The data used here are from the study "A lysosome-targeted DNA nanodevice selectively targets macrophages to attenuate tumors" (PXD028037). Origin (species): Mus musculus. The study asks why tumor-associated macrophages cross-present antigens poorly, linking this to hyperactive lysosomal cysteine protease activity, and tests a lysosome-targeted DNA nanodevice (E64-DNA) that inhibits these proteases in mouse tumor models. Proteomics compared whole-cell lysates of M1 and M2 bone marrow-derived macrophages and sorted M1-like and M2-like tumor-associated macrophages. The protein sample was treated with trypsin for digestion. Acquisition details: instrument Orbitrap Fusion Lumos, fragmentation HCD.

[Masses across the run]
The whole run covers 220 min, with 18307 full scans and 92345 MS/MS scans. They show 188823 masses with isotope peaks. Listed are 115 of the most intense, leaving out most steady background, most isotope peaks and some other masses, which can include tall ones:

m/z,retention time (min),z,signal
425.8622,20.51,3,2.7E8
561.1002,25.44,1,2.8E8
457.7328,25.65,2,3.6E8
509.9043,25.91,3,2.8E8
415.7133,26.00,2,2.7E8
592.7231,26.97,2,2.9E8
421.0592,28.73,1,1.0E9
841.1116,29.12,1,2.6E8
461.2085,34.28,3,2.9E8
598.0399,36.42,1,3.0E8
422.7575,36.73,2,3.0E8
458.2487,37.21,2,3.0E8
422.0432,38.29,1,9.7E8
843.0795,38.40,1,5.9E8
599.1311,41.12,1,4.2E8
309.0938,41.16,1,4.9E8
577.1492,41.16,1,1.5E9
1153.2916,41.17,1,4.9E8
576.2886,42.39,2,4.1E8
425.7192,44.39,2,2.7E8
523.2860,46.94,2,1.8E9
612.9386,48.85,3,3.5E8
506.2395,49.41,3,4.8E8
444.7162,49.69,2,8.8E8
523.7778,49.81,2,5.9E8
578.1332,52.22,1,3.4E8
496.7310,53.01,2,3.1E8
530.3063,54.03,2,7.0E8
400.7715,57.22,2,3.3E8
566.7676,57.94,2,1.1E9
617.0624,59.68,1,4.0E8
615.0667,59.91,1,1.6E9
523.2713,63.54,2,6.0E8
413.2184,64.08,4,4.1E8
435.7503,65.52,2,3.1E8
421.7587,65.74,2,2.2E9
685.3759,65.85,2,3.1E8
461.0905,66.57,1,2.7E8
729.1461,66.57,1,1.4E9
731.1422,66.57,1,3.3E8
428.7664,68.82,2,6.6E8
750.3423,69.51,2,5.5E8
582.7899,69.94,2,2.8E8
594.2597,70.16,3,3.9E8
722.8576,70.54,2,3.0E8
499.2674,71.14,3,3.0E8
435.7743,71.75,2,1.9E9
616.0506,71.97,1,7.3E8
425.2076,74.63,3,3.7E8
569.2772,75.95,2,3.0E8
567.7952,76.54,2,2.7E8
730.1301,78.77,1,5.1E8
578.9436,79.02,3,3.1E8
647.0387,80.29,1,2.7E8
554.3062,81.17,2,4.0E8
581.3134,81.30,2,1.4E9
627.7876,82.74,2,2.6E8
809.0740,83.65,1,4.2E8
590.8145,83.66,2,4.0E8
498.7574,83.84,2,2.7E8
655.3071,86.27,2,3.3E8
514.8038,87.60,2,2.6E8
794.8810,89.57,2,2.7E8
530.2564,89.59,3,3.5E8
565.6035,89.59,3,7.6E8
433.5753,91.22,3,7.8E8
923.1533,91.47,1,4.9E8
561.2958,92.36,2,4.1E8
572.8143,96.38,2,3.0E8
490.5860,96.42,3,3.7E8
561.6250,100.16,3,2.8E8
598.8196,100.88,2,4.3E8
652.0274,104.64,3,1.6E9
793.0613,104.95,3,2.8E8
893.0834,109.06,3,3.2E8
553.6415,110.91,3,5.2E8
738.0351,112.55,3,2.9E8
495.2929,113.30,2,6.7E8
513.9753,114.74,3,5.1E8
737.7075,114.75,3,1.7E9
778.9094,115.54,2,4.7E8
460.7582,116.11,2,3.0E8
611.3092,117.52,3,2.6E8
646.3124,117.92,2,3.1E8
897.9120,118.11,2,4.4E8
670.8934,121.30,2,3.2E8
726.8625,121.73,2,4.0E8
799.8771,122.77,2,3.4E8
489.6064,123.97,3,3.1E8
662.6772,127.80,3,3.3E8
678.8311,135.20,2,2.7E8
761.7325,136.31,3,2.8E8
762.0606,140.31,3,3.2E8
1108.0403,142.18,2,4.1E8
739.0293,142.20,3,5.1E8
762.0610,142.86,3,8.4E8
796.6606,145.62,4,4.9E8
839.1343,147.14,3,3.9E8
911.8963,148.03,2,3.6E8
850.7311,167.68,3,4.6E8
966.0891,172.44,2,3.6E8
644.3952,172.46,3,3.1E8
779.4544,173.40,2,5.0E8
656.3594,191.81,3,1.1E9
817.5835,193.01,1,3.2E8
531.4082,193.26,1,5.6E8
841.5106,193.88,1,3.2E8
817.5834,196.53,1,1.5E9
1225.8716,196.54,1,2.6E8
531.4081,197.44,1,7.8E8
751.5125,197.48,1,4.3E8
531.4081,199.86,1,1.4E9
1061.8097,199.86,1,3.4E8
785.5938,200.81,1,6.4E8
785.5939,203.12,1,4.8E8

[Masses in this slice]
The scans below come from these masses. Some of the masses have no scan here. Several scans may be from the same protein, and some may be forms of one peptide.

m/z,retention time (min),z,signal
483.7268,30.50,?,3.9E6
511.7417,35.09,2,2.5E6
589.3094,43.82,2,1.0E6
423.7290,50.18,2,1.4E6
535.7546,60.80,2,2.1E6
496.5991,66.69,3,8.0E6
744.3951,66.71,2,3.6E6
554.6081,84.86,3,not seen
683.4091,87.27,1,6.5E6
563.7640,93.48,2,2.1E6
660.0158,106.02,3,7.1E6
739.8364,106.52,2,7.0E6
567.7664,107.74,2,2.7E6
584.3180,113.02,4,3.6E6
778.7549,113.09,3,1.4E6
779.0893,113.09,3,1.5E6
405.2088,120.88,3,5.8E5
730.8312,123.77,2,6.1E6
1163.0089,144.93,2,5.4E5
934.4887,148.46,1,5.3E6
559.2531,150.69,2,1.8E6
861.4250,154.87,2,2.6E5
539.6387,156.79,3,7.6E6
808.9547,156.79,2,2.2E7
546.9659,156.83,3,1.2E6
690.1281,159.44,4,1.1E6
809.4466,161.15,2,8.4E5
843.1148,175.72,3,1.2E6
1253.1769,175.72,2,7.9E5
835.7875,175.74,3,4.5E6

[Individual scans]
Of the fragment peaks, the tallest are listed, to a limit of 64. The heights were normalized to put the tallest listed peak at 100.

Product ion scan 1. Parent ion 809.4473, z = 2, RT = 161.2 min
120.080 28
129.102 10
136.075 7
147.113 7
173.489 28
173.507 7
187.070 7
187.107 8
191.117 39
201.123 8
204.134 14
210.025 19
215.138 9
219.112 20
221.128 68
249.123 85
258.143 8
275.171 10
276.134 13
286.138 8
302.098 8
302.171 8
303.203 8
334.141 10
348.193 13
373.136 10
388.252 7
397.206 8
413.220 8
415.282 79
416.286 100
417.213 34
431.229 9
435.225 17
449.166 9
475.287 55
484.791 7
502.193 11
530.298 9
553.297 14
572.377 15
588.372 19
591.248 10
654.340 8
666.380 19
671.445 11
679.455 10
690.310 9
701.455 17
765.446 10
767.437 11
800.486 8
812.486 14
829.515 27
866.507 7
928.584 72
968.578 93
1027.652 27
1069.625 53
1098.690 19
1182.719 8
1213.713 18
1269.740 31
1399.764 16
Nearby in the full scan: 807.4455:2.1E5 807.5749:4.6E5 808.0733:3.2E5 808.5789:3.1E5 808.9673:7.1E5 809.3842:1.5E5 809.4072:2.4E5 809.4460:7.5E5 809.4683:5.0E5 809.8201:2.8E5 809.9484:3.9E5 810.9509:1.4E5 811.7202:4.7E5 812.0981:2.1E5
Peak assignments: 147.11 (y1+); 275.17 (y2+); 388.25 (y3+); 475.29 (y4+); 588.37 (y5+); 701.46 (y6+); 829.52 (y7+); 928.58 (y8+); 1027.65 (y9+); 1098.69 (y10+); 1213.71 (y11+); 219.11 (b2+); 276.13 (b3+); 690.31 (b7+); 129.10 (y1-H2O+); 258.14 (y2-NH3+); 812.49 (y7-NH3+); 502.19 (b5-H2O+); 191.12 (a2+); 286.14 (internal-N[Deamidated]AV); 302.10 (internal-GEN[Deamidated]); 334.14 (internal-FGE); 373.14 (internal-GEN[Deamidated]A); 449.17 (internal-FGEN[Deamidated]); 120.08 (immonium F)
Suggested sequence: AFGEN[Deamidated]AVVQLISLQK
Match confidence: 99%

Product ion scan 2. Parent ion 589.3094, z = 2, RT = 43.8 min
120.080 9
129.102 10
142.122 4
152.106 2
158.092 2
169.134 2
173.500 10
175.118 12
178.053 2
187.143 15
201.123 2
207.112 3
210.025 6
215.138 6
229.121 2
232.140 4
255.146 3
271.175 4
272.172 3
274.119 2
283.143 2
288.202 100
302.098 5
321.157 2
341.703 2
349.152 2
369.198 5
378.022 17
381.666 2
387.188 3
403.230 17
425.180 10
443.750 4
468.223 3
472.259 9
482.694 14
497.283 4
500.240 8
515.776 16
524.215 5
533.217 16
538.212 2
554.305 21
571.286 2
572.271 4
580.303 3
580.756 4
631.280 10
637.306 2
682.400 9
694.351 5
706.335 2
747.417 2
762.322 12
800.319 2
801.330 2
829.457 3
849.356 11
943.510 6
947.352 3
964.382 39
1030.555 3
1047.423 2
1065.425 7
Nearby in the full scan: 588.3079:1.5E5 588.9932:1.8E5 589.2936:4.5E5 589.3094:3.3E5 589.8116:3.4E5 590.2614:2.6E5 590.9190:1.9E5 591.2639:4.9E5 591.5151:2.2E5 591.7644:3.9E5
Peak assignments: 175.12 (y1+); 272.17 (y2+); 497.28 (y4+); 554.31 (y5+); 682.40 (y6+); 341.70 (y6++); 443.75 (y8++); 943.51 (y9+); 472.26 (y9++); 515.78 (y10++); 349.15 (b4+); 158.09 (y1-NH3+); 255.15 (y2-NH3+); 274.12 (b3-H2O+); 207.11 (a2+); 321.16 (a4+); 580.30 (p-H2O++); 283.14 (internal-GPQ); 120.08 (immonium F)
Suggested sequence: FSGGFKGPQPR
Match confidence: 99%

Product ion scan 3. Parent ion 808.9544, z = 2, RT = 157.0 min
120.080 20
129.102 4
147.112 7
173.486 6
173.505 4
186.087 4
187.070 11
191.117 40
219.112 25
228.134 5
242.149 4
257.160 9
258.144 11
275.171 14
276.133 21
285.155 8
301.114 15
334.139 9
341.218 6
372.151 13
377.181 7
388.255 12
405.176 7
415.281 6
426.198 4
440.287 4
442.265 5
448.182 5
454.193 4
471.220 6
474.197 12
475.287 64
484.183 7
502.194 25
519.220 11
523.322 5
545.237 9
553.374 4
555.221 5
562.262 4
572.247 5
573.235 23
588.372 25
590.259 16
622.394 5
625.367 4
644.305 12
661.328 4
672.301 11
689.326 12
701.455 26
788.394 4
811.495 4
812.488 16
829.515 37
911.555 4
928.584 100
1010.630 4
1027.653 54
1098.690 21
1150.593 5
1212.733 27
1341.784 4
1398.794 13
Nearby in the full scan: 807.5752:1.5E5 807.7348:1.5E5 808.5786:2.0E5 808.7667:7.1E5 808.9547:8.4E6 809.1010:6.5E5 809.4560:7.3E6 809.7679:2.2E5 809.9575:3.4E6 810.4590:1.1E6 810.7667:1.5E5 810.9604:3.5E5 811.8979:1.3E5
Compared with scan 1, this peptide measures about 0.99 Da lighter. Shared peaks include scan 1's y3+, y4+, y5+, y6+, y7+, y8+, y9+ and y10+. Shifted by that mass: that scan's b7+ to 689.33, y11+ to 1212.73.
Peak assignments: 147.11 (y1+); 275.17 (y2+); 388.26 (y3+); 475.29 (y4+); 588.37 (y5+); 701.46 (y6+); 829.52 (y7+); 928.58 (y8+); 1027.65 (y9+); 1098.69 (y10+); 1212.73 (y11+); 1341.78 (y12+); 1398.79 (y13+); 219.11 (b2+); 276.13 (b3+); 405.18 (b4+); 519.22 (b5+); 590.26 (b6+); 689.33 (b7+); 788.39 (b8+); 129.10 (y1-H2O+); 257.16 (y2-H2O+); 258.14 (y2-NH3+); 812.49 (y7-NH3+); 911.56 (y8-NH3+); 1010.63 (y9-NH3+); 502.19 (b5-NH3+); 572.25 (b6-H2O+); 573.24 (b6-NH3+); 672.30 (b7-NH3+); 191.12 (a2+); 377.18 (a4+); 562.26 (a6+); 661.33 (a7+); 186.09 (internal-NA); 187.07 (internal-GE); 228.13 (internal-VQ); 242.15 (internal-QL); 285.16 (internal-NAV); 301.11 (internal-GEN); 334.14 (internal-FGE); 341.22 (internal-VQL); 372.15 (internal-GENA); 440.29 (internal-VVQL); 442.27 (internal-QLIS); 448.18 (internal-FGEN); 120.08 (immonium F)
Suggested sequence: AFGENAVVQLISLQK
Match confidence: 99%

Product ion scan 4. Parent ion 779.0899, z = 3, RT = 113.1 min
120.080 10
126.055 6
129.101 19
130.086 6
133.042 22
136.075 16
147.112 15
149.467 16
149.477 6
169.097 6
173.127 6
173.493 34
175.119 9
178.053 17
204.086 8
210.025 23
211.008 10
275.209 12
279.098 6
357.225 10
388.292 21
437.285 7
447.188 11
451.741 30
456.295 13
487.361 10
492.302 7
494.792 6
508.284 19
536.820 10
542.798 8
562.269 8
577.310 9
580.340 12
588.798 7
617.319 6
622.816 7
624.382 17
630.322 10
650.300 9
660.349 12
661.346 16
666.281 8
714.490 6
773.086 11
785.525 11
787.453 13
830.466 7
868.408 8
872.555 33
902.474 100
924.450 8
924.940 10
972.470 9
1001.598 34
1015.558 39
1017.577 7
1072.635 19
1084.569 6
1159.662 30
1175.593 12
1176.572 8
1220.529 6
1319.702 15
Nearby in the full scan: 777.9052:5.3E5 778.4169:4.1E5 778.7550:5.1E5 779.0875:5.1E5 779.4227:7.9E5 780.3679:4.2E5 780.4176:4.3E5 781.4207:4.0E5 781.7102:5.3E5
Peak assignments: 147.11 (y1+); 275.21 (y2+); 388.29 (y3+); 487.36 (y4+); 714.49 (y6+); 785.53 (y7+); 872.56 (y8+); 1001.60 (y9+); 1072.64 (y10+); 536.82 (y10++); 1159.66 (y11+); 580.34 (y11++); 1319.70 (y12+); 660.35 (y12++); 357.23 (b3+); 456.30 (b4+); 624.38 (b6+); 787.45 (b7+); 902.47 (b8+); 451.74 (b8++); 1015.56 (b9+); 508.28 (b9++); 1175.59 (b10+); 924.45 (b17++); 129.10 (y1-H2O+); 130.09 (y1-NH3+); 492.30 (y9-H2O++); 622.82 (b11-H2O++); 173.13 (a2+); 773.09 (p-NH3+++); 169.10 (internal-PA); 279.10 (internal-YD); 447.19 (internal-PAYD); 133.04 (immonium C(cam)); 136.08 (immonium Y)
Suggested sequence: SLRVPAYDLC[Carbamidomethyl]SAESANLVLKK picked at isotope +1
Match confidence: 99%

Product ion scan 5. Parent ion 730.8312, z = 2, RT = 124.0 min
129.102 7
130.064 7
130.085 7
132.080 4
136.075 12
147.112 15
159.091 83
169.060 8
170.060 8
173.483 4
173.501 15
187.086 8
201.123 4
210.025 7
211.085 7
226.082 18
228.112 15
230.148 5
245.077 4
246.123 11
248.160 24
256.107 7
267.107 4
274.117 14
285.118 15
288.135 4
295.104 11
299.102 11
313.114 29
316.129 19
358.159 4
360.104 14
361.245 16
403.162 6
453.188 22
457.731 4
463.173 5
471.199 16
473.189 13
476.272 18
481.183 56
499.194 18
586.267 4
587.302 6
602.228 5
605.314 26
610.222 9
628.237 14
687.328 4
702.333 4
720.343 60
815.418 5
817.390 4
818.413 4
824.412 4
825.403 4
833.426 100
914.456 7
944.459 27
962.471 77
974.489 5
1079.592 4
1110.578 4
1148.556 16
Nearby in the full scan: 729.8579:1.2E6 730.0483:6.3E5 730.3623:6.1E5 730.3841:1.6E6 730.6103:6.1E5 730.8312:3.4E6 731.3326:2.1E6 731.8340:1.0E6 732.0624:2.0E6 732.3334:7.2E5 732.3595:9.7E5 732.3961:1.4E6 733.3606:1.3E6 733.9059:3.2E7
Peak assignments: 147.11 (y1+); 248.16 (y2+); 361.25 (y3+); 476.27 (y4+); 605.31 (y5+); 720.34 (y6+); 833.43 (y7+); 962.47 (y8+); 1148.56 (y9+); 169.06 (b2+); 226.08 (b3+); 313.11 (b4+); 499.19 (b5+); 628.24 (b6+); 129.10 (y1-H2O+); 130.09 (y1-NH3+); 230.15 (y2-H2O+); 587.30 (y5-H2O+); 702.33 (y6-H2O+); 815.42 (y7-H2O+); 944.46 (y8-H2O+); 295.10 (b4-H2O+); 481.18 (b5-H2O+); 610.22 (b6-H2O+); 285.12 (a4+); 471.20 (a5+); 245.08 (internal-DE); 246.12 (internal-SW-CO); 256.11 (internal-SW-H2O); 274.12 (internal-SW); 288.14 (internal-WE-CO); 316.13 (internal-WE); 358.16 (internal-ELD); 360.10 (internal-DED); 403.16 (internal-SWE); 473.19 (internal-LDED); 159.09 (immonium W)
Suggested sequence: AN[Ammonia-loss]GSWELDEDLTK
Match confidence: 70%

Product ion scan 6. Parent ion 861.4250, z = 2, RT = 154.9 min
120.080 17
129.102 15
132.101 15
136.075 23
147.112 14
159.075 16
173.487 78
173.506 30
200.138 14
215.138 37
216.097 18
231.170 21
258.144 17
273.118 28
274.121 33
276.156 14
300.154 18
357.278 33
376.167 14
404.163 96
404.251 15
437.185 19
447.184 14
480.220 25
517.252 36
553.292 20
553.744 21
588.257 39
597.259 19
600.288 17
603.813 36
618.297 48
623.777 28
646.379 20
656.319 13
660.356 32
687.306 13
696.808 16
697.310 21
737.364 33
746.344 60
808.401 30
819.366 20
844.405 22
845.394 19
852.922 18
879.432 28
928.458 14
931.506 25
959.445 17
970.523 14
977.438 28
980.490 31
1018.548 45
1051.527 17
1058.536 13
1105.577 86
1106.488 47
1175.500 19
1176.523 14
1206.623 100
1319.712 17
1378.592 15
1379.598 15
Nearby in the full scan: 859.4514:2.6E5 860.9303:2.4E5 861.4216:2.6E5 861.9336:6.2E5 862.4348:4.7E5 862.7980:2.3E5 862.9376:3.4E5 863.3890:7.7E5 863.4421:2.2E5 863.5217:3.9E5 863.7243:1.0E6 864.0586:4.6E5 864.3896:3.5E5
Peak assignments: 132.10 (y1+); 231.17 (y2+); 819.37 (b7+); 977.44 (b9+); 1106.49 (b10+); 1378.59 (b13+); 1175.50 (b11-H2O+); 136.08 (immonium Y); 1379.60 (b13+ M+1)
Suggested sequence: VPAYDLC[Carbamidomethyl]SAESANLVL
Match confidence: 90%

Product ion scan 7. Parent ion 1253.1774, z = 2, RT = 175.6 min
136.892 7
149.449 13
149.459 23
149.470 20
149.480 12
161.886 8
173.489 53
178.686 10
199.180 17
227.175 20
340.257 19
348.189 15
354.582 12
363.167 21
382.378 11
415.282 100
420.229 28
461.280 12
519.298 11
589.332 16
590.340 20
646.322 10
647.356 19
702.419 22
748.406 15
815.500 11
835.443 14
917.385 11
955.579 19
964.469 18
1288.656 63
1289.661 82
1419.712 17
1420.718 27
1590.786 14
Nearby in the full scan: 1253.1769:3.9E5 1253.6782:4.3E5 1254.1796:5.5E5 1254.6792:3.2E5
Peak assignments: 420.23 (y3+); 519.30 (y4+); 590.34 (y5+); 647.36 (y6+); 748.41 (y7+); 835.44 (y8+); 964.47 (y9+); 1288.66 (y12+); 1419.71 (y13+); 227.18 (b2+); 340.26 (b3+); 702.42 (b6+); 815.50 (b7+); 955.58 (b9-H2O+); 199.18 (a2+); 348.19 (internal-IYA); 363.17 (internal-YAQ); 461.28 (internal-IIYA); 1289.66 (y12+ M+1); 1420.72 (y13+ M+1)
Suggested sequence: LIIYAQLTGLMPQVESTGAVC[Carbamidomethyl]LK
Match confidence: 99%

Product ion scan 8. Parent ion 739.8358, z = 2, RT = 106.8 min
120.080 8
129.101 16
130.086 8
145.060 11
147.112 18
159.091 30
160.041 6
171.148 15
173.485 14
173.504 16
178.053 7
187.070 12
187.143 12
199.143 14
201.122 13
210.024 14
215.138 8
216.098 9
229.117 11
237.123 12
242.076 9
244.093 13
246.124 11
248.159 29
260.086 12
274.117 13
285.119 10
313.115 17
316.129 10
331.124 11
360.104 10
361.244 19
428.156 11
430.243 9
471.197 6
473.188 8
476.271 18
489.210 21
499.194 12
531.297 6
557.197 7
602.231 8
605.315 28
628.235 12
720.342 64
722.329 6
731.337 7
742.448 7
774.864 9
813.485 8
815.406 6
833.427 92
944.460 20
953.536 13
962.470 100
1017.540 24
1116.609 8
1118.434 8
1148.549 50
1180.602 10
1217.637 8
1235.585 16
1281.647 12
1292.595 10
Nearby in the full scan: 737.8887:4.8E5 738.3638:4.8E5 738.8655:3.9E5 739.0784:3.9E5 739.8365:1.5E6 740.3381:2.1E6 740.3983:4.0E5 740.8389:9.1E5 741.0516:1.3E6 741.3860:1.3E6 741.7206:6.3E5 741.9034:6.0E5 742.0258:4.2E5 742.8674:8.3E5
Peak assignments: 147.11 (y1+); 248.16 (y2+); 361.24 (y3+); 476.27 (y4+); 605.32 (y5+); 720.34 (y6+); 833.43 (y7+); 962.47 (y8+); 1148.55 (y9+); 1235.59 (y10+); 1292.60 (y11+); 187.07 (b2+); 244.09 (b3+); 331.12 (b4+); 1118.43 (b10+); 129.10 (y1-H2O+); 130.09 (y1-NH3+); 815.41 (y7-H2O+); 944.46 (y8-H2O+); 313.12 (b4-H2O+); 499.19 (b5-H2O+); 628.24 (b6-H2O+); 216.10 (a3+); 145.06 (internal-GS); 187.14 (internal-LT-CO); 201.12 (internal-LD-CO); 215.14 (internal-LT); 229.12 (internal-LD); 242.08 (internal-N[Deamidated]GS-H2O); 246.12 (internal-SW-CO); 260.09 (internal-N[Deamidated]GS); 274.12 (internal-SW); 316.13 (internal-WE); 360.10 (internal-DED); 473.19 (internal-LDED); 159.09 (immonium W)
Suggested sequence: AN[Deamidated]GSWELDEDLTK
Match confidence: 98%

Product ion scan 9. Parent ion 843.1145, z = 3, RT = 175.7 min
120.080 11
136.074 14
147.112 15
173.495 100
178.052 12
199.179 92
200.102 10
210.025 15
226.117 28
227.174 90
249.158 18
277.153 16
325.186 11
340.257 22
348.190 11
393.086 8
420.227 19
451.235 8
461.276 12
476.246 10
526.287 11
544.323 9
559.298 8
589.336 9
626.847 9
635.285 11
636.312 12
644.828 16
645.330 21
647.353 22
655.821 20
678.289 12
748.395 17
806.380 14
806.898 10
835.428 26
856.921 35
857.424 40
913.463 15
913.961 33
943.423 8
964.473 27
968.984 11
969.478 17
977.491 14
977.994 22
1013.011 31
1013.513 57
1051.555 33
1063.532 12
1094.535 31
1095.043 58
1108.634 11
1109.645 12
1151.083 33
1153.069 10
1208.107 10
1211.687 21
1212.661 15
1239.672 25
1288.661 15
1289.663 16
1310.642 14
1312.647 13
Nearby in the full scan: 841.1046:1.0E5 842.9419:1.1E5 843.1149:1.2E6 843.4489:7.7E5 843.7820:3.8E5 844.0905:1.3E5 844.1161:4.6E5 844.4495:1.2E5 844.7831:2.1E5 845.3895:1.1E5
Peak assignments: -
Suggested sequence: no confident match

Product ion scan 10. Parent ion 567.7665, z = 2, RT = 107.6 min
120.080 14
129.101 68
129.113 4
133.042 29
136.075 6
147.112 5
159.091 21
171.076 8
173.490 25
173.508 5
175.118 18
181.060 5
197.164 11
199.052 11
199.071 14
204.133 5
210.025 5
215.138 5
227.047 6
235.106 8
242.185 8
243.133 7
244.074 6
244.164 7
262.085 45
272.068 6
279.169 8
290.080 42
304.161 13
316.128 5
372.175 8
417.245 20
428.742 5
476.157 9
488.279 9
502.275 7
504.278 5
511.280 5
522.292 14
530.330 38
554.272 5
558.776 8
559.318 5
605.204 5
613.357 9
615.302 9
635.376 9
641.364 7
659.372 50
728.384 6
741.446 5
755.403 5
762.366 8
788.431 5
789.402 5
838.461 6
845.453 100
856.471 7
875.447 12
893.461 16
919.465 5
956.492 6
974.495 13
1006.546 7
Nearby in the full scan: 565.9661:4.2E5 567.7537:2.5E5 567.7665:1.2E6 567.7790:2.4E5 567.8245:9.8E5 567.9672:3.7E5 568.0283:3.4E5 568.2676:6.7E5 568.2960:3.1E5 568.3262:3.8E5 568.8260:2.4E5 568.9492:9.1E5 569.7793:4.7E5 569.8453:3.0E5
Peak assignments: 175.12 (y1+); 304.16 (y2+); 417.25 (y3+); 530.33 (y4+); 659.37 (y5+); 845.45 (y6+); 974.50 (y7+); 290.08 (b2+); 476.16 (b3+); 605.20 (b4+); 641.36 (y5-H2O+); 956.49 (y7-H2O+); 272.07 (b2-H2O+); 133.04 (a1+); 262.09 (a2+); 215.14 (internal-EL-CO); 243.13 (internal-EL); 316.13 (internal-EW); 129.11 (immonium R); 159.09 (immonium W)
Suggested sequence: C[Carbamidomethyl]EWELLER
Match confidence: 99%

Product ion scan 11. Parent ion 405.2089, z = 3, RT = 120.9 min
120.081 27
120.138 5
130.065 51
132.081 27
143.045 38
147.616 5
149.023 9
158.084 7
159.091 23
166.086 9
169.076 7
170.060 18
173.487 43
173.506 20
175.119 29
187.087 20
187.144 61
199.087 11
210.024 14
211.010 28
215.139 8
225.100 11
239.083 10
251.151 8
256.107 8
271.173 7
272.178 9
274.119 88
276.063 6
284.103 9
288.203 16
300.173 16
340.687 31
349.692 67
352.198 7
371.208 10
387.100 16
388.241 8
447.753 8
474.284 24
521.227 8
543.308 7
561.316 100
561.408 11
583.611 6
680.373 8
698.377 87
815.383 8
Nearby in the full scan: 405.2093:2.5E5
Peak assignments: 175.12 (y1+); 288.20 (y2+); 474.28 (y3+); 561.32 (y4+); 698.38 (y5+); 349.69 (y5++); 271.17 (y2-NH3+); 543.31 (y4-H2O+); 680.37 (y5-H2O+); 340.69 (y5-H2O++); 447.75 (y7-H2O++); 284.10 (b2-H2O+); 274.12 (a2+); 187.14 (internal-TI-CO); 215.14 (internal-TI); 225.10 (internal-HS); 251.15 (internal-IH); 272.18 (internal-WI-CO); 300.17 (internal-WI); 352.20 (internal-TIH); 159.09 (immonium W)
Suggested sequence: DWTIHSWIR
Match confidence: 99%

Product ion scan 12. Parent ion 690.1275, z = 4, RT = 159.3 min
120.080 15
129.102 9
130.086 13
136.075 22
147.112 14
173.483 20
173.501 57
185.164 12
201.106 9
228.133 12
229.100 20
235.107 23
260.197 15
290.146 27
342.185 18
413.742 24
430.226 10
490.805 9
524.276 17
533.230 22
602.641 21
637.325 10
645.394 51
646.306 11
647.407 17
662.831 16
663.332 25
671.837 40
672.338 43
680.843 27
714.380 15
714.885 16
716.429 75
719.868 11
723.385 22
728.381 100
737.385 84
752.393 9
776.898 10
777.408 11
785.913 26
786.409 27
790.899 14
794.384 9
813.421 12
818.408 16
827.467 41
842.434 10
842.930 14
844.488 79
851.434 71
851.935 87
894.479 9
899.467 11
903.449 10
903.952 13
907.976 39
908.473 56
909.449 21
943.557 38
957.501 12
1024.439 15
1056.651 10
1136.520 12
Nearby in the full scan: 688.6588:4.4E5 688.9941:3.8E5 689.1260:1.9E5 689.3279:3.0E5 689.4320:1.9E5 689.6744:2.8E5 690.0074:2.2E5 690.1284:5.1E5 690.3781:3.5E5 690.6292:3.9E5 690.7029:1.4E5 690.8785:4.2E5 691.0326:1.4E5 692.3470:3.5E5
Peak assignments: 147.11 (y1+); 260.20 (y2+); 645.39 (y6+); 716.43 (y7+); 844.49 (y8+); 943.56 (y9+); 1056.65 (y10+); 637.33 (b12++); 680.84 (b13++); 737.39 (b14++); 785.91 (b15++); 524.28 (b15+++); 851.43 (b16++); 907.98 (b17++); 957.50 (b18++); 129.10 (y1-H2O+); 130.09 (y1-NH3+); 827.47 (y8-NH3+); 413.74 (y8-H2O++); 671.84 (b13-H2O++); 672.34 (b13-NH3++); 728.38 (b14-H2O++); 776.90 (b15-H2O++); 777.41 (b15-NH3++); 842.43 (b16-H2O++); 899.47 (b17-NH3++); 201.11 (internal-PM-CO); 228.13 (internal-VQ); 229.10 (internal-PM); 342.19 (internal-IPM); 786.41 (b15++ M+1); 842.93 (b16-H2O++ M+1); 851.94 (b16++ M+1); 908.47 (b17++ M+1)
Suggested sequence: KAVAWLHDHAGSSIPMLVQAANSLLK
Match confidence: 90%

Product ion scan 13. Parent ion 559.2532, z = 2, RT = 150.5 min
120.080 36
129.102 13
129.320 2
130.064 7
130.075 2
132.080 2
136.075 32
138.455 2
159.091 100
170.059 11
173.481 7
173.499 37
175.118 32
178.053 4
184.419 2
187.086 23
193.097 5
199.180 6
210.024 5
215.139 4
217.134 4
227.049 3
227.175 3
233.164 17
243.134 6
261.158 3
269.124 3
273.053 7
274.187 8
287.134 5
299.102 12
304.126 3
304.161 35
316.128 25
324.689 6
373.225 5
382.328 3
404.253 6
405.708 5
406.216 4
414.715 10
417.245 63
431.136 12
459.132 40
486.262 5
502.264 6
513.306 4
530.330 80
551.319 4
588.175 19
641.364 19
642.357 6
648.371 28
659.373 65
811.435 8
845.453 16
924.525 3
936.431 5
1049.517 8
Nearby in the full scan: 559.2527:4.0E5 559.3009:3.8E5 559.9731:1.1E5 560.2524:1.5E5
Compared with scan 10, this peptide measures about 17.03 Da lighter. The peaks in common include that scan's y1+, y2+, y3+, y4+, y5+ and y6+. Moved by the same mass: scan 10's b2+ to 273.05, b3+ to 459.13, b4+ to 588.18.
Peak assignments: 175.12 (y1+); 304.16 (y2+); 417.25 (y3+); 530.33 (y4+); 659.37 (y5+); 845.45 (y6+); 273.05 (b2+); 459.13 (b3+); 588.18 (b4+); 287.13 (y2-NH3+); 513.31 (y4-NH3+); 641.36 (y5-H2O+); 414.72 (y6-NH3++); 431.14 (a3+); 199.18 (internal-LL-CO); 215.14 (internal-EL-CO); 227.18 (internal-LL); 243.13 (internal-EL); 316.13 (internal-EW); 159.09 (immonium W)
Suggested sequence: C[Pyro-carbamidomethyl]EWELLER
Match confidence: 75%

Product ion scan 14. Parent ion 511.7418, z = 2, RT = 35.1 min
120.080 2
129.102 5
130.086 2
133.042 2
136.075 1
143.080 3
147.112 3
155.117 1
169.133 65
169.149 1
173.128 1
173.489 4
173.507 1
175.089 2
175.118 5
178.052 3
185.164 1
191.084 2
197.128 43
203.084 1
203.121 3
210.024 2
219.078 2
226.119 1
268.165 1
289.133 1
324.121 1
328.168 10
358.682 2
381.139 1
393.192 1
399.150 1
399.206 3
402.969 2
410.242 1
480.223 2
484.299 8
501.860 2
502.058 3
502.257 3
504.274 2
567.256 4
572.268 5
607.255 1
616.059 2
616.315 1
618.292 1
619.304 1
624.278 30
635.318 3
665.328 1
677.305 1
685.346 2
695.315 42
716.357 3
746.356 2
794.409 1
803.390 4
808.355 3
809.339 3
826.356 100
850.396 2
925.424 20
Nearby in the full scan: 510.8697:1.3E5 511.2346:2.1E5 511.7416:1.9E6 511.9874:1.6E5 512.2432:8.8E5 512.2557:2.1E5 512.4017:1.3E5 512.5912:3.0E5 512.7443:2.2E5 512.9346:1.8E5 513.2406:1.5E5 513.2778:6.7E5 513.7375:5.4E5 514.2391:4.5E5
Peak assignments: 175.12 (y1+); 393.19 (y3+); 480.22 (y4+); 567.26 (y5+); 624.28 (y6+); 695.32 (y7+); 826.36 (y8+); 925.42 (y9+); 197.13 (b2+); 328.17 (b3+); 399.21 (b4+); 289.13 (y2-NH3+); 607.26 (y6-NH3+); 677.31 (y7-H2O+); 169.13 (a2+); 175.09 (internal-MA-CO); 191.08 (internal-SM-CO); 203.08 (internal-MA); 219.08 (internal-SM)
Suggested sequence: PVMAGSSSMR
Match confidence: 99%

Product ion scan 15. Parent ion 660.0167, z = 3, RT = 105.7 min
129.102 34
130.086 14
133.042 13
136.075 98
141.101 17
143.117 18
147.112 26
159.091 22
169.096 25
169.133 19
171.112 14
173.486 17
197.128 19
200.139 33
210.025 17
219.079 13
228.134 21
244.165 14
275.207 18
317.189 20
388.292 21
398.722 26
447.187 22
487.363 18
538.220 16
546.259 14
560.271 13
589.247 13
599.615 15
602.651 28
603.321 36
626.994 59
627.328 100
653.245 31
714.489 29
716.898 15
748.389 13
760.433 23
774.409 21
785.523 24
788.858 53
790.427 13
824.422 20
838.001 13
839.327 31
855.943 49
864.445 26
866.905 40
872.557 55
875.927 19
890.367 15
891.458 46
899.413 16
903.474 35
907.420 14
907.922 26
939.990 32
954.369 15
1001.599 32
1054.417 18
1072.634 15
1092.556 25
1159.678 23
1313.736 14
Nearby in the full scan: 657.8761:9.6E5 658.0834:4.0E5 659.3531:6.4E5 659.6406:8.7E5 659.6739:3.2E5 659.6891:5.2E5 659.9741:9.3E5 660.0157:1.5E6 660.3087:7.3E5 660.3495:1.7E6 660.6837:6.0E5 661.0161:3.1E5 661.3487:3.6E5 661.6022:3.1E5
Peak assignments: 147.11 (y1+); 275.21 (y2+); 388.29 (y3+); 487.36 (y4+); 714.49 (y6+); 785.52 (y7+); 872.56 (y8+); 1001.60 (y9+); 1072.63 (y10+); 1159.68 (y11+); 716.90 (y13++); 774.41 (y14++); 855.94 (y15++); 891.46 (y16++); 939.99 (y17++); 626.99 (y17+++); 197.13 (b2+); 546.26 (b5+); 129.10 (y1-H2O+); 130.09 (y1-NH3+); 169.13 (a2+); 447.19 (internal-PAYD); 560.27 (internal-PAYDL); 133.04 (immonium C(cam)); 136.08 (immonium Y); 627.33 (y17+++ M+1)
Suggested sequence: VPAYDLC[Carbamidomethyl]SAESANLVLKK
Match confidence: 99%

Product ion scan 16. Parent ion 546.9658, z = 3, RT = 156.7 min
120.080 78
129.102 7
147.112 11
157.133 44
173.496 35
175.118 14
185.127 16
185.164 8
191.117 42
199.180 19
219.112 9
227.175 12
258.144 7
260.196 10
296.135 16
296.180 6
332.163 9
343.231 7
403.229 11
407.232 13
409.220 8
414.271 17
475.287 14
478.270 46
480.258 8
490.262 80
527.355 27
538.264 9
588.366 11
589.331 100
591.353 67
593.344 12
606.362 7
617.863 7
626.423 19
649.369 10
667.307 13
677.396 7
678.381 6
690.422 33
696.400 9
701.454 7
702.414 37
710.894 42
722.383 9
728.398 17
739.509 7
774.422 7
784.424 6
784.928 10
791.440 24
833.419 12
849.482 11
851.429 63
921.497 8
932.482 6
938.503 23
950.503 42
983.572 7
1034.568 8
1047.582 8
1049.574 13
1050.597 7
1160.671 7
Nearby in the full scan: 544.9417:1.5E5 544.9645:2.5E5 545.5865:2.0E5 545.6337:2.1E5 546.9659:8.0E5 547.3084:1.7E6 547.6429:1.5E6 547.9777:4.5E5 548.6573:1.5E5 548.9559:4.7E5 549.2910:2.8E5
Peak assignments: 147.11 (y1+); 475.29 (y4+); 588.37 (y5+); 701.45 (y6+); 710.89 (y13++); 784.42 (y14++); 219.11 (b2+); 129.10 (y1-H2O+); 258.14 (y2-NH3+); 191.12 (a2+); 120.08 (immonium F); 784.93 (y14++ M+1)
Suggested sequence: AFGENAVVQLISLQK + a sodium ion in place of a proton (+21.982 Da) (site open)
Match confidence: 40%

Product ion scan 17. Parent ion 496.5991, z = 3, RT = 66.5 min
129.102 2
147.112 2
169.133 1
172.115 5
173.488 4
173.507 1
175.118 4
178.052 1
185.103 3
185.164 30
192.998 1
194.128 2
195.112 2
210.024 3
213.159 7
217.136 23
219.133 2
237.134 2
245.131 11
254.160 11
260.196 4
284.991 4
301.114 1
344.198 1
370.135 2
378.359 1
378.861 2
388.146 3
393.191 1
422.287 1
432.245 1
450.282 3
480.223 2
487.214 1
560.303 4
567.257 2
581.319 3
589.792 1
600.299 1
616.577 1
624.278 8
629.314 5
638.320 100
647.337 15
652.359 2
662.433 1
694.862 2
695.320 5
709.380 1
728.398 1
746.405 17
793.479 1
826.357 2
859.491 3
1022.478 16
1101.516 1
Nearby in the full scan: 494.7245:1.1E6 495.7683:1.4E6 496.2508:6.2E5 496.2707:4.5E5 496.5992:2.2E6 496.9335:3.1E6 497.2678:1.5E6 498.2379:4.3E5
Compared with scan 14, the neutral mass is about 465.31 Da heavier. Shared peaks include that scan's y1+, y3+, y4+, y5+, y6+, y7+ and y8+. Shifted by that mass: scan 14's b2+ to 662.43 (b6+ here), b3+ to 793.48 (b7+ here).
Peak assignments: 175.12 (y1+); 393.19 (y3+); 480.22 (y4+); 567.26 (y5+); 624.28 (y6+); 695.32 (y7+); 826.36 (y8+); 1022.48 (y10+); 589.79 (y11++); 638.32 (y12++); 694.86 (y13++); 213.16 (b2+); 662.43 (b6+); 793.48 (b7+); 629.31 (y12-H2O++); 185.16 (a2+); 254.16 (internal-PR); 450.28 (internal-PRPV); 652.36 (internal-PRPVMA)
Suggested sequence: VIPRPVMAGSSSMR
Match confidence: 99%

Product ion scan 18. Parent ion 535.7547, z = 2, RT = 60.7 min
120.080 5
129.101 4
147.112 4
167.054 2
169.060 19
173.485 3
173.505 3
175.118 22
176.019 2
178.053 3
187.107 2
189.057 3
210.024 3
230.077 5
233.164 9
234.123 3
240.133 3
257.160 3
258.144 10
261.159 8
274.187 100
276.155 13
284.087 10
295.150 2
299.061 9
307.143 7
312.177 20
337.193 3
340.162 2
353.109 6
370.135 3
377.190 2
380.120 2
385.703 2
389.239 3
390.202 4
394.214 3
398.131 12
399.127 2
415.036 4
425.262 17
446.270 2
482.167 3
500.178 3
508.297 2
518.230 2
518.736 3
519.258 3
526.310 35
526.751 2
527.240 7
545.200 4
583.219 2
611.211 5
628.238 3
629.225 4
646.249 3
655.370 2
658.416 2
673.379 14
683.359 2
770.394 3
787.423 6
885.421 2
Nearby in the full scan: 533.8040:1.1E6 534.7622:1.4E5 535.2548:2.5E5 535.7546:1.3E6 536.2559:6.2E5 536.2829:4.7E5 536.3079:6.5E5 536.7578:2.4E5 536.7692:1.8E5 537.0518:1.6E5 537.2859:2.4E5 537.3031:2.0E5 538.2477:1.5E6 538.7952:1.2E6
Peak assignments: 175.12 (y1+); 312.18 (y2+); 425.26 (y3+); 526.31 (y4+); 673.38 (y5+); 337.19 (y5++); 787.42 (y6+); 394.21 (y6++); 169.06 (b2+); 284.09 (b3+); 398.13 (b4+); 545.20 (b5+); 646.25 (b6+); 295.15 (y2-NH3+); 508.30 (y4-H2O+); 655.37 (y5-H2O+); 770.39 (y6-NH3+); 385.70 (y6-NH3++); 885.42 (y7-NH3+); 380.12 (b4-H2O+); 628.24 (b6-H2O+); 629.23 (b6-NH3+); 370.14 (a4+); 526.75 (p-H2O++); 527.24 (p-NH3++); 230.08 (internal-DN); 120.08 (immonium F)
Suggested sequence: AN[Ammonia-loss]DNFTIHR
Match confidence: 75%

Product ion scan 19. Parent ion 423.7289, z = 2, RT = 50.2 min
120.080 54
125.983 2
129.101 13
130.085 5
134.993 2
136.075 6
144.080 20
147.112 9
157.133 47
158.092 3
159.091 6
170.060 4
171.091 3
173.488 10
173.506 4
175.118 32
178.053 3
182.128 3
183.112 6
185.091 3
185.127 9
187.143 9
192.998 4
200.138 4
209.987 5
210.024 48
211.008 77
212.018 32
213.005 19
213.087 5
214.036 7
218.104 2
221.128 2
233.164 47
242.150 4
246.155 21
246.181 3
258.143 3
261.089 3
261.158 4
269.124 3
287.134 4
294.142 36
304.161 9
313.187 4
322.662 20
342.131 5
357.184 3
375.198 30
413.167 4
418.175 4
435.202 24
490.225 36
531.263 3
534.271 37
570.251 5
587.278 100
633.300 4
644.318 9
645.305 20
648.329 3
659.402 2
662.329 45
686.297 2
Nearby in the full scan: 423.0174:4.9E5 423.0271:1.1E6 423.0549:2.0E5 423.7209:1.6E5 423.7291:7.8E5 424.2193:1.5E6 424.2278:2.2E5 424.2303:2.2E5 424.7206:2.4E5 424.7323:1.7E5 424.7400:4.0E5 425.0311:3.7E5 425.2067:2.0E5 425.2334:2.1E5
Peak assignments: 175.12 (y1+); 304.16 (y2+); 435.20 (y3+); 534.27 (y4+); 662.33 (y5+); 185.13 (b2+); 313.19 (b3+); 158.09 (y1-NH3+); 287.13 (y2-NH3+); 418.18 (y3-NH3+); 644.32 (y5-H2O+); 645.31 (y5-NH3+); 322.66 (y5-H2O++); 157.13 (a2+)
Suggested sequence: ALQVMER
Match confidence: 95%

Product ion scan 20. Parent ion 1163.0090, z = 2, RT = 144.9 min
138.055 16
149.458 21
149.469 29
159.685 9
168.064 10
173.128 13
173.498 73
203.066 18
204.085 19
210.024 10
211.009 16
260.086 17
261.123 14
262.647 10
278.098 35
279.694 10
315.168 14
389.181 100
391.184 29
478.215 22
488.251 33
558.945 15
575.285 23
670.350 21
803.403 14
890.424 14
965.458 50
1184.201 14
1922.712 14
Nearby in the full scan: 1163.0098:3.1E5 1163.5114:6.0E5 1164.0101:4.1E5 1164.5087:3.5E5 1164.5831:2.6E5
Peak assignments: -
Suggested sequence: no confident match

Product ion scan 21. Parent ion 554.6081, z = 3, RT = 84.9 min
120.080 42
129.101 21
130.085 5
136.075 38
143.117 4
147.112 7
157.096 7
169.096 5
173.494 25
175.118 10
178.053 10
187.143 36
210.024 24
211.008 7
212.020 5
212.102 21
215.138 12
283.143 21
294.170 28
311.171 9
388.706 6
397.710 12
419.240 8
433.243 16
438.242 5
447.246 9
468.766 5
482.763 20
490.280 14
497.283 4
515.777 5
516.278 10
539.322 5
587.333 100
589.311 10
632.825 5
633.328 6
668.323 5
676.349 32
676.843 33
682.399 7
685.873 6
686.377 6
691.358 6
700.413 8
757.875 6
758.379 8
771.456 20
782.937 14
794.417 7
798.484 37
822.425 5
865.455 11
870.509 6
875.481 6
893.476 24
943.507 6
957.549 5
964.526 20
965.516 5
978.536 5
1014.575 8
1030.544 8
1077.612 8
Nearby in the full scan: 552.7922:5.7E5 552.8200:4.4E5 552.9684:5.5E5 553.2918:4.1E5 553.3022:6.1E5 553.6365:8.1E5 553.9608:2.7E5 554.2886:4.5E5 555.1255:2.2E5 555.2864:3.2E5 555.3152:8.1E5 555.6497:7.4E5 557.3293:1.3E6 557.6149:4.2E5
Relative to scan 2, this peptide measures about 484.20 Da heavier. Shared peaks include that scan's y1+, y4+, y6+, y9+ and y10++.
Peak assignments: 175.12 (y1+); 497.28 (y4+); 682.40 (y6+); 943.51 (y9+); 1030.54 (y10+); 515.78 (y10++); 589.31 (y11++); 632.83 (y12++); 676.35 (y13++); 757.88 (y14++); 283.14 (a2+); 120.08 (immonium F); 136.08 (immonium Y); 633.33 (y12++ M+1); 758.38 (y14++ M+1)
Suggested sequence: FYSSFSGGFKGPQPR
Match confidence: 99%
Probably co-isolated: VGKVEHGSVALPAIMR, 3+, precursor 555.32. Ions: 157.10 (b2+); 419.24 (y3+); 490.28 (y4+); 587.33 (y5+); 700.41 (y6+); 771.46 (y7+); 794.42 (b8+); 957.55 (y9+); 964.53 (b10+); 1014.58 (y10+); 1077.61 (b11+)

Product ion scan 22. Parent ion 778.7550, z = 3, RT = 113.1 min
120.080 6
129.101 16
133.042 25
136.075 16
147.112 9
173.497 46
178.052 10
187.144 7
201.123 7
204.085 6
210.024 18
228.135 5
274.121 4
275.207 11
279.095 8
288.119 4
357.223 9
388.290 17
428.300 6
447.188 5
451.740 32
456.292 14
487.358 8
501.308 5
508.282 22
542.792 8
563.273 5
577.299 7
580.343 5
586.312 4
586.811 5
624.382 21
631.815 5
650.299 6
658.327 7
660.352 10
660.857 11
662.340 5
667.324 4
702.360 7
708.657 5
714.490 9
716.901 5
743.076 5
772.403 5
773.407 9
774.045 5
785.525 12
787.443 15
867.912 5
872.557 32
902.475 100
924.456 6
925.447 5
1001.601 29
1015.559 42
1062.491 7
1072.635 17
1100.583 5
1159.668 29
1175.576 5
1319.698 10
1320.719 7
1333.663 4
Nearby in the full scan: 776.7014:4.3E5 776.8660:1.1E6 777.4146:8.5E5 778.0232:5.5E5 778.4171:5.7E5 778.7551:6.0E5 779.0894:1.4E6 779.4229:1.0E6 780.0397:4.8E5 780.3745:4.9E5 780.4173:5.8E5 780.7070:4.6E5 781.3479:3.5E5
Against scan 15, this peptide measures about 356.21 Da heavier. Shared peaks include scan 15's y4+, y6+, y7+, y8+, y9+, y10+, y11+ and y13++. Shifted by that mass: that scan's b5+ to 902.48 (b8+ here).
Peak assignments: 147.11 (y1+); 275.21 (y2+); 388.29 (y3+); 487.36 (y4+); 714.49 (y6+); 785.53 (y7+); 872.56 (y8+); 1001.60 (y9+); 501.31 (y9++); 1072.64 (y10+); 1159.67 (y11+); 580.34 (y11++); 1319.70 (y12+); 660.35 (y12++); 716.90 (y13++); 201.12 (b2+); 357.22 (b3+); 456.29 (b4+); 624.38 (b6+); 787.44 (b7+); 902.48 (b8+); 451.74 (b8++); 1015.56 (b9+); 508.28 (b9++); 1175.58 (b10+); 631.82 (b11++); 1333.66 (b12+); 667.32 (b12++); 867.91 (b16++); 924.46 (b17++); 129.10 (y1-H2O+); 658.33 (b12-H2O++); 428.30 (a4+); 228.14 (internal-NL); 274.12 (internal-LC[Carbamidomethyl]); 279.10 (internal-YD); 288.12 (internal-SAE); 447.19 (internal-PAYD); 133.04 (immonium C(cam)); 136.08 (immonium Y); 660.86 (y12++ M+1)
Suggested sequence: SLRVPAYDLC[Carbamidomethyl]SAESANLVLKK
Match confidence: 99%

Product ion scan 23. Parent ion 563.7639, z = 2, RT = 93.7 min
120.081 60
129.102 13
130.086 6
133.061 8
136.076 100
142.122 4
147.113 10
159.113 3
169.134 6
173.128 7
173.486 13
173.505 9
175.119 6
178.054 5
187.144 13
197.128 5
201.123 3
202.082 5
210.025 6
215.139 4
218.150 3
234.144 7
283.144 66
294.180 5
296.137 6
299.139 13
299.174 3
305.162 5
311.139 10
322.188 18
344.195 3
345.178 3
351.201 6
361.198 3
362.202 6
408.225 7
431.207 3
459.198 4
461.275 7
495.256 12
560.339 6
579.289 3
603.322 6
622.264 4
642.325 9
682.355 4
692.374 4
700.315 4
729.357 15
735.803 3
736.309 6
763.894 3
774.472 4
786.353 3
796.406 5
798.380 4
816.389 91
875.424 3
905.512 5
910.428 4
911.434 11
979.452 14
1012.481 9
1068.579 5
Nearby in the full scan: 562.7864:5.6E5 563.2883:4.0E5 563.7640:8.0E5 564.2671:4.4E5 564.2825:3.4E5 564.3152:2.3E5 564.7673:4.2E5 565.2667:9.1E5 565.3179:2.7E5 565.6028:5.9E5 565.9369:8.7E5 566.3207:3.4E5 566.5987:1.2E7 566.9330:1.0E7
Against scan 21, the neutral mass is about 535.29 Da lighter. Moved by the same mass: scan 21's y6+ to 147.11 (y1+ here), y9+ to 408.23 (y4+ here), y10+ to 495.26 (y5+ here).
Peak assignments: 147.11 (y1+); 294.18 (y2+); 351.20 (y3+); 408.23 (y4+); 495.26 (y5+); 642.33 (y6+); 729.36 (y7+); 816.39 (y8+); 979.45 (y9+); 311.14 (b2+); 129.10 (y1-H2O+); 130.09 (y1-NH3+); 798.38 (y8-H2O+); 283.14 (a2+); 202.08 (internal-SGG); 120.08 (immonium F); 136.08 (immonium Y)
Suggested sequence: FYSSFSGGFK
Match confidence: 99%

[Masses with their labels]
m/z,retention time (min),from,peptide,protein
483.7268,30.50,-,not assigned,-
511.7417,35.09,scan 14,PVMAGSSSMR,Vwa5a
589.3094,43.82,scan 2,FSGGFKGPQPR,Vwa5a
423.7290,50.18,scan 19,ALQVMER,Mrps27
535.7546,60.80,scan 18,AN[Ammonia-loss]DNFTIHR (uncertain),"Vwa5a, if the peptide is right"
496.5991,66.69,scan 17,VIPRPVMAGSSSMR,Vwa5a
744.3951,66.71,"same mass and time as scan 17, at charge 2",VIPRPVMAGSSSMR,Vwa5a
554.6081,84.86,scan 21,FYSSFSGGFKGPQPR,Vwa5a
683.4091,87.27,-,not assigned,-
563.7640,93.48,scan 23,FYSSFSGGFK,Vwa5a
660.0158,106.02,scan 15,VPAYDLC[Carbamidomethyl]SAESANLVLKK,Vwa5a
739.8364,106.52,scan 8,AN[Deamidated]GSWELDEDLTK,Vwa5a
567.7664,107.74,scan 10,C[Carbamidomethyl]EWELLER,Vwa5a
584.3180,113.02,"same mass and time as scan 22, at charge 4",SLRVPAYDLC[Carbamidomethyl]SAESANLVLKK,Vwa5a
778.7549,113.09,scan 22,SLRVPAYDLC[Carbamidomethyl]SAESANLVLKK,Vwa5a
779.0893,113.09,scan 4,SLRVPAYDLC[Carbamidomethyl]SAESANLVLKK picked at isotope +1,Vwa5a
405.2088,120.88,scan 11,DWTIHSWIR,Mrps27
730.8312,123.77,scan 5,AN[Ammonia-loss]GSWELDEDLTK (uncertain),"Vwa5a, if the peptide is right"
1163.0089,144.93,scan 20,not assigned,-
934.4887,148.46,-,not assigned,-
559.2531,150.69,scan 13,C[Pyro-carbamidomethyl]EWELLER (uncertain),"Vwa5a, if the peptide is right"
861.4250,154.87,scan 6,VPAYDLC[Carbamidomethyl]SAESANLVL,Vwa5a
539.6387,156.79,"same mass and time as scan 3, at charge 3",AFGENAVVQLISLQK,Vwa5a
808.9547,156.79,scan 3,AFGENAVVQLISLQK,Vwa5a
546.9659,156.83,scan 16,AFGENAVVQLISLQK with a sodium ion in place of a proton (+21.982 Da) (unlocalised) (only a guess),"Vwa5a, if the peptide is right"
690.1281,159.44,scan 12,KAVAWLHDHAGSSIPMLVQAANSLLK,Vwa5a
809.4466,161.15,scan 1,AFGEN[Deamidated]AVVQLISLQK,Vwa5a
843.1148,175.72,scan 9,not assigned,-
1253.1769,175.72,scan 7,LIIYAQLTGLMPQVESTGAVC[Carbamidomethyl]LK,Vwa5a
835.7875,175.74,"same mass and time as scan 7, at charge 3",LIIYAQLTGLMPQVESTGAVC[Carbamidomethyl]LK,Vwa5a

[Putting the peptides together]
- Scans 1, 2, 3, 4, 6, 7, 8, 10, 12, 14, 15, 17, 21, 22 and 23: 13 peptides of von Willebrand factor A domain-containing protein 5A (Vwa5a, Q99KC8). These scans cover residues 497-519, 607-656, 682-709 and 750-783 of its 793 residues. Scans 5, 13, 16 and 18 may belong here too.
- Scans 11 and 19: 2 peptides of Small ribosomal subunit protein mS27 (Mrps27, Q8BK72). These scans cover residues 106-114 and 259-265 of its 415 residues.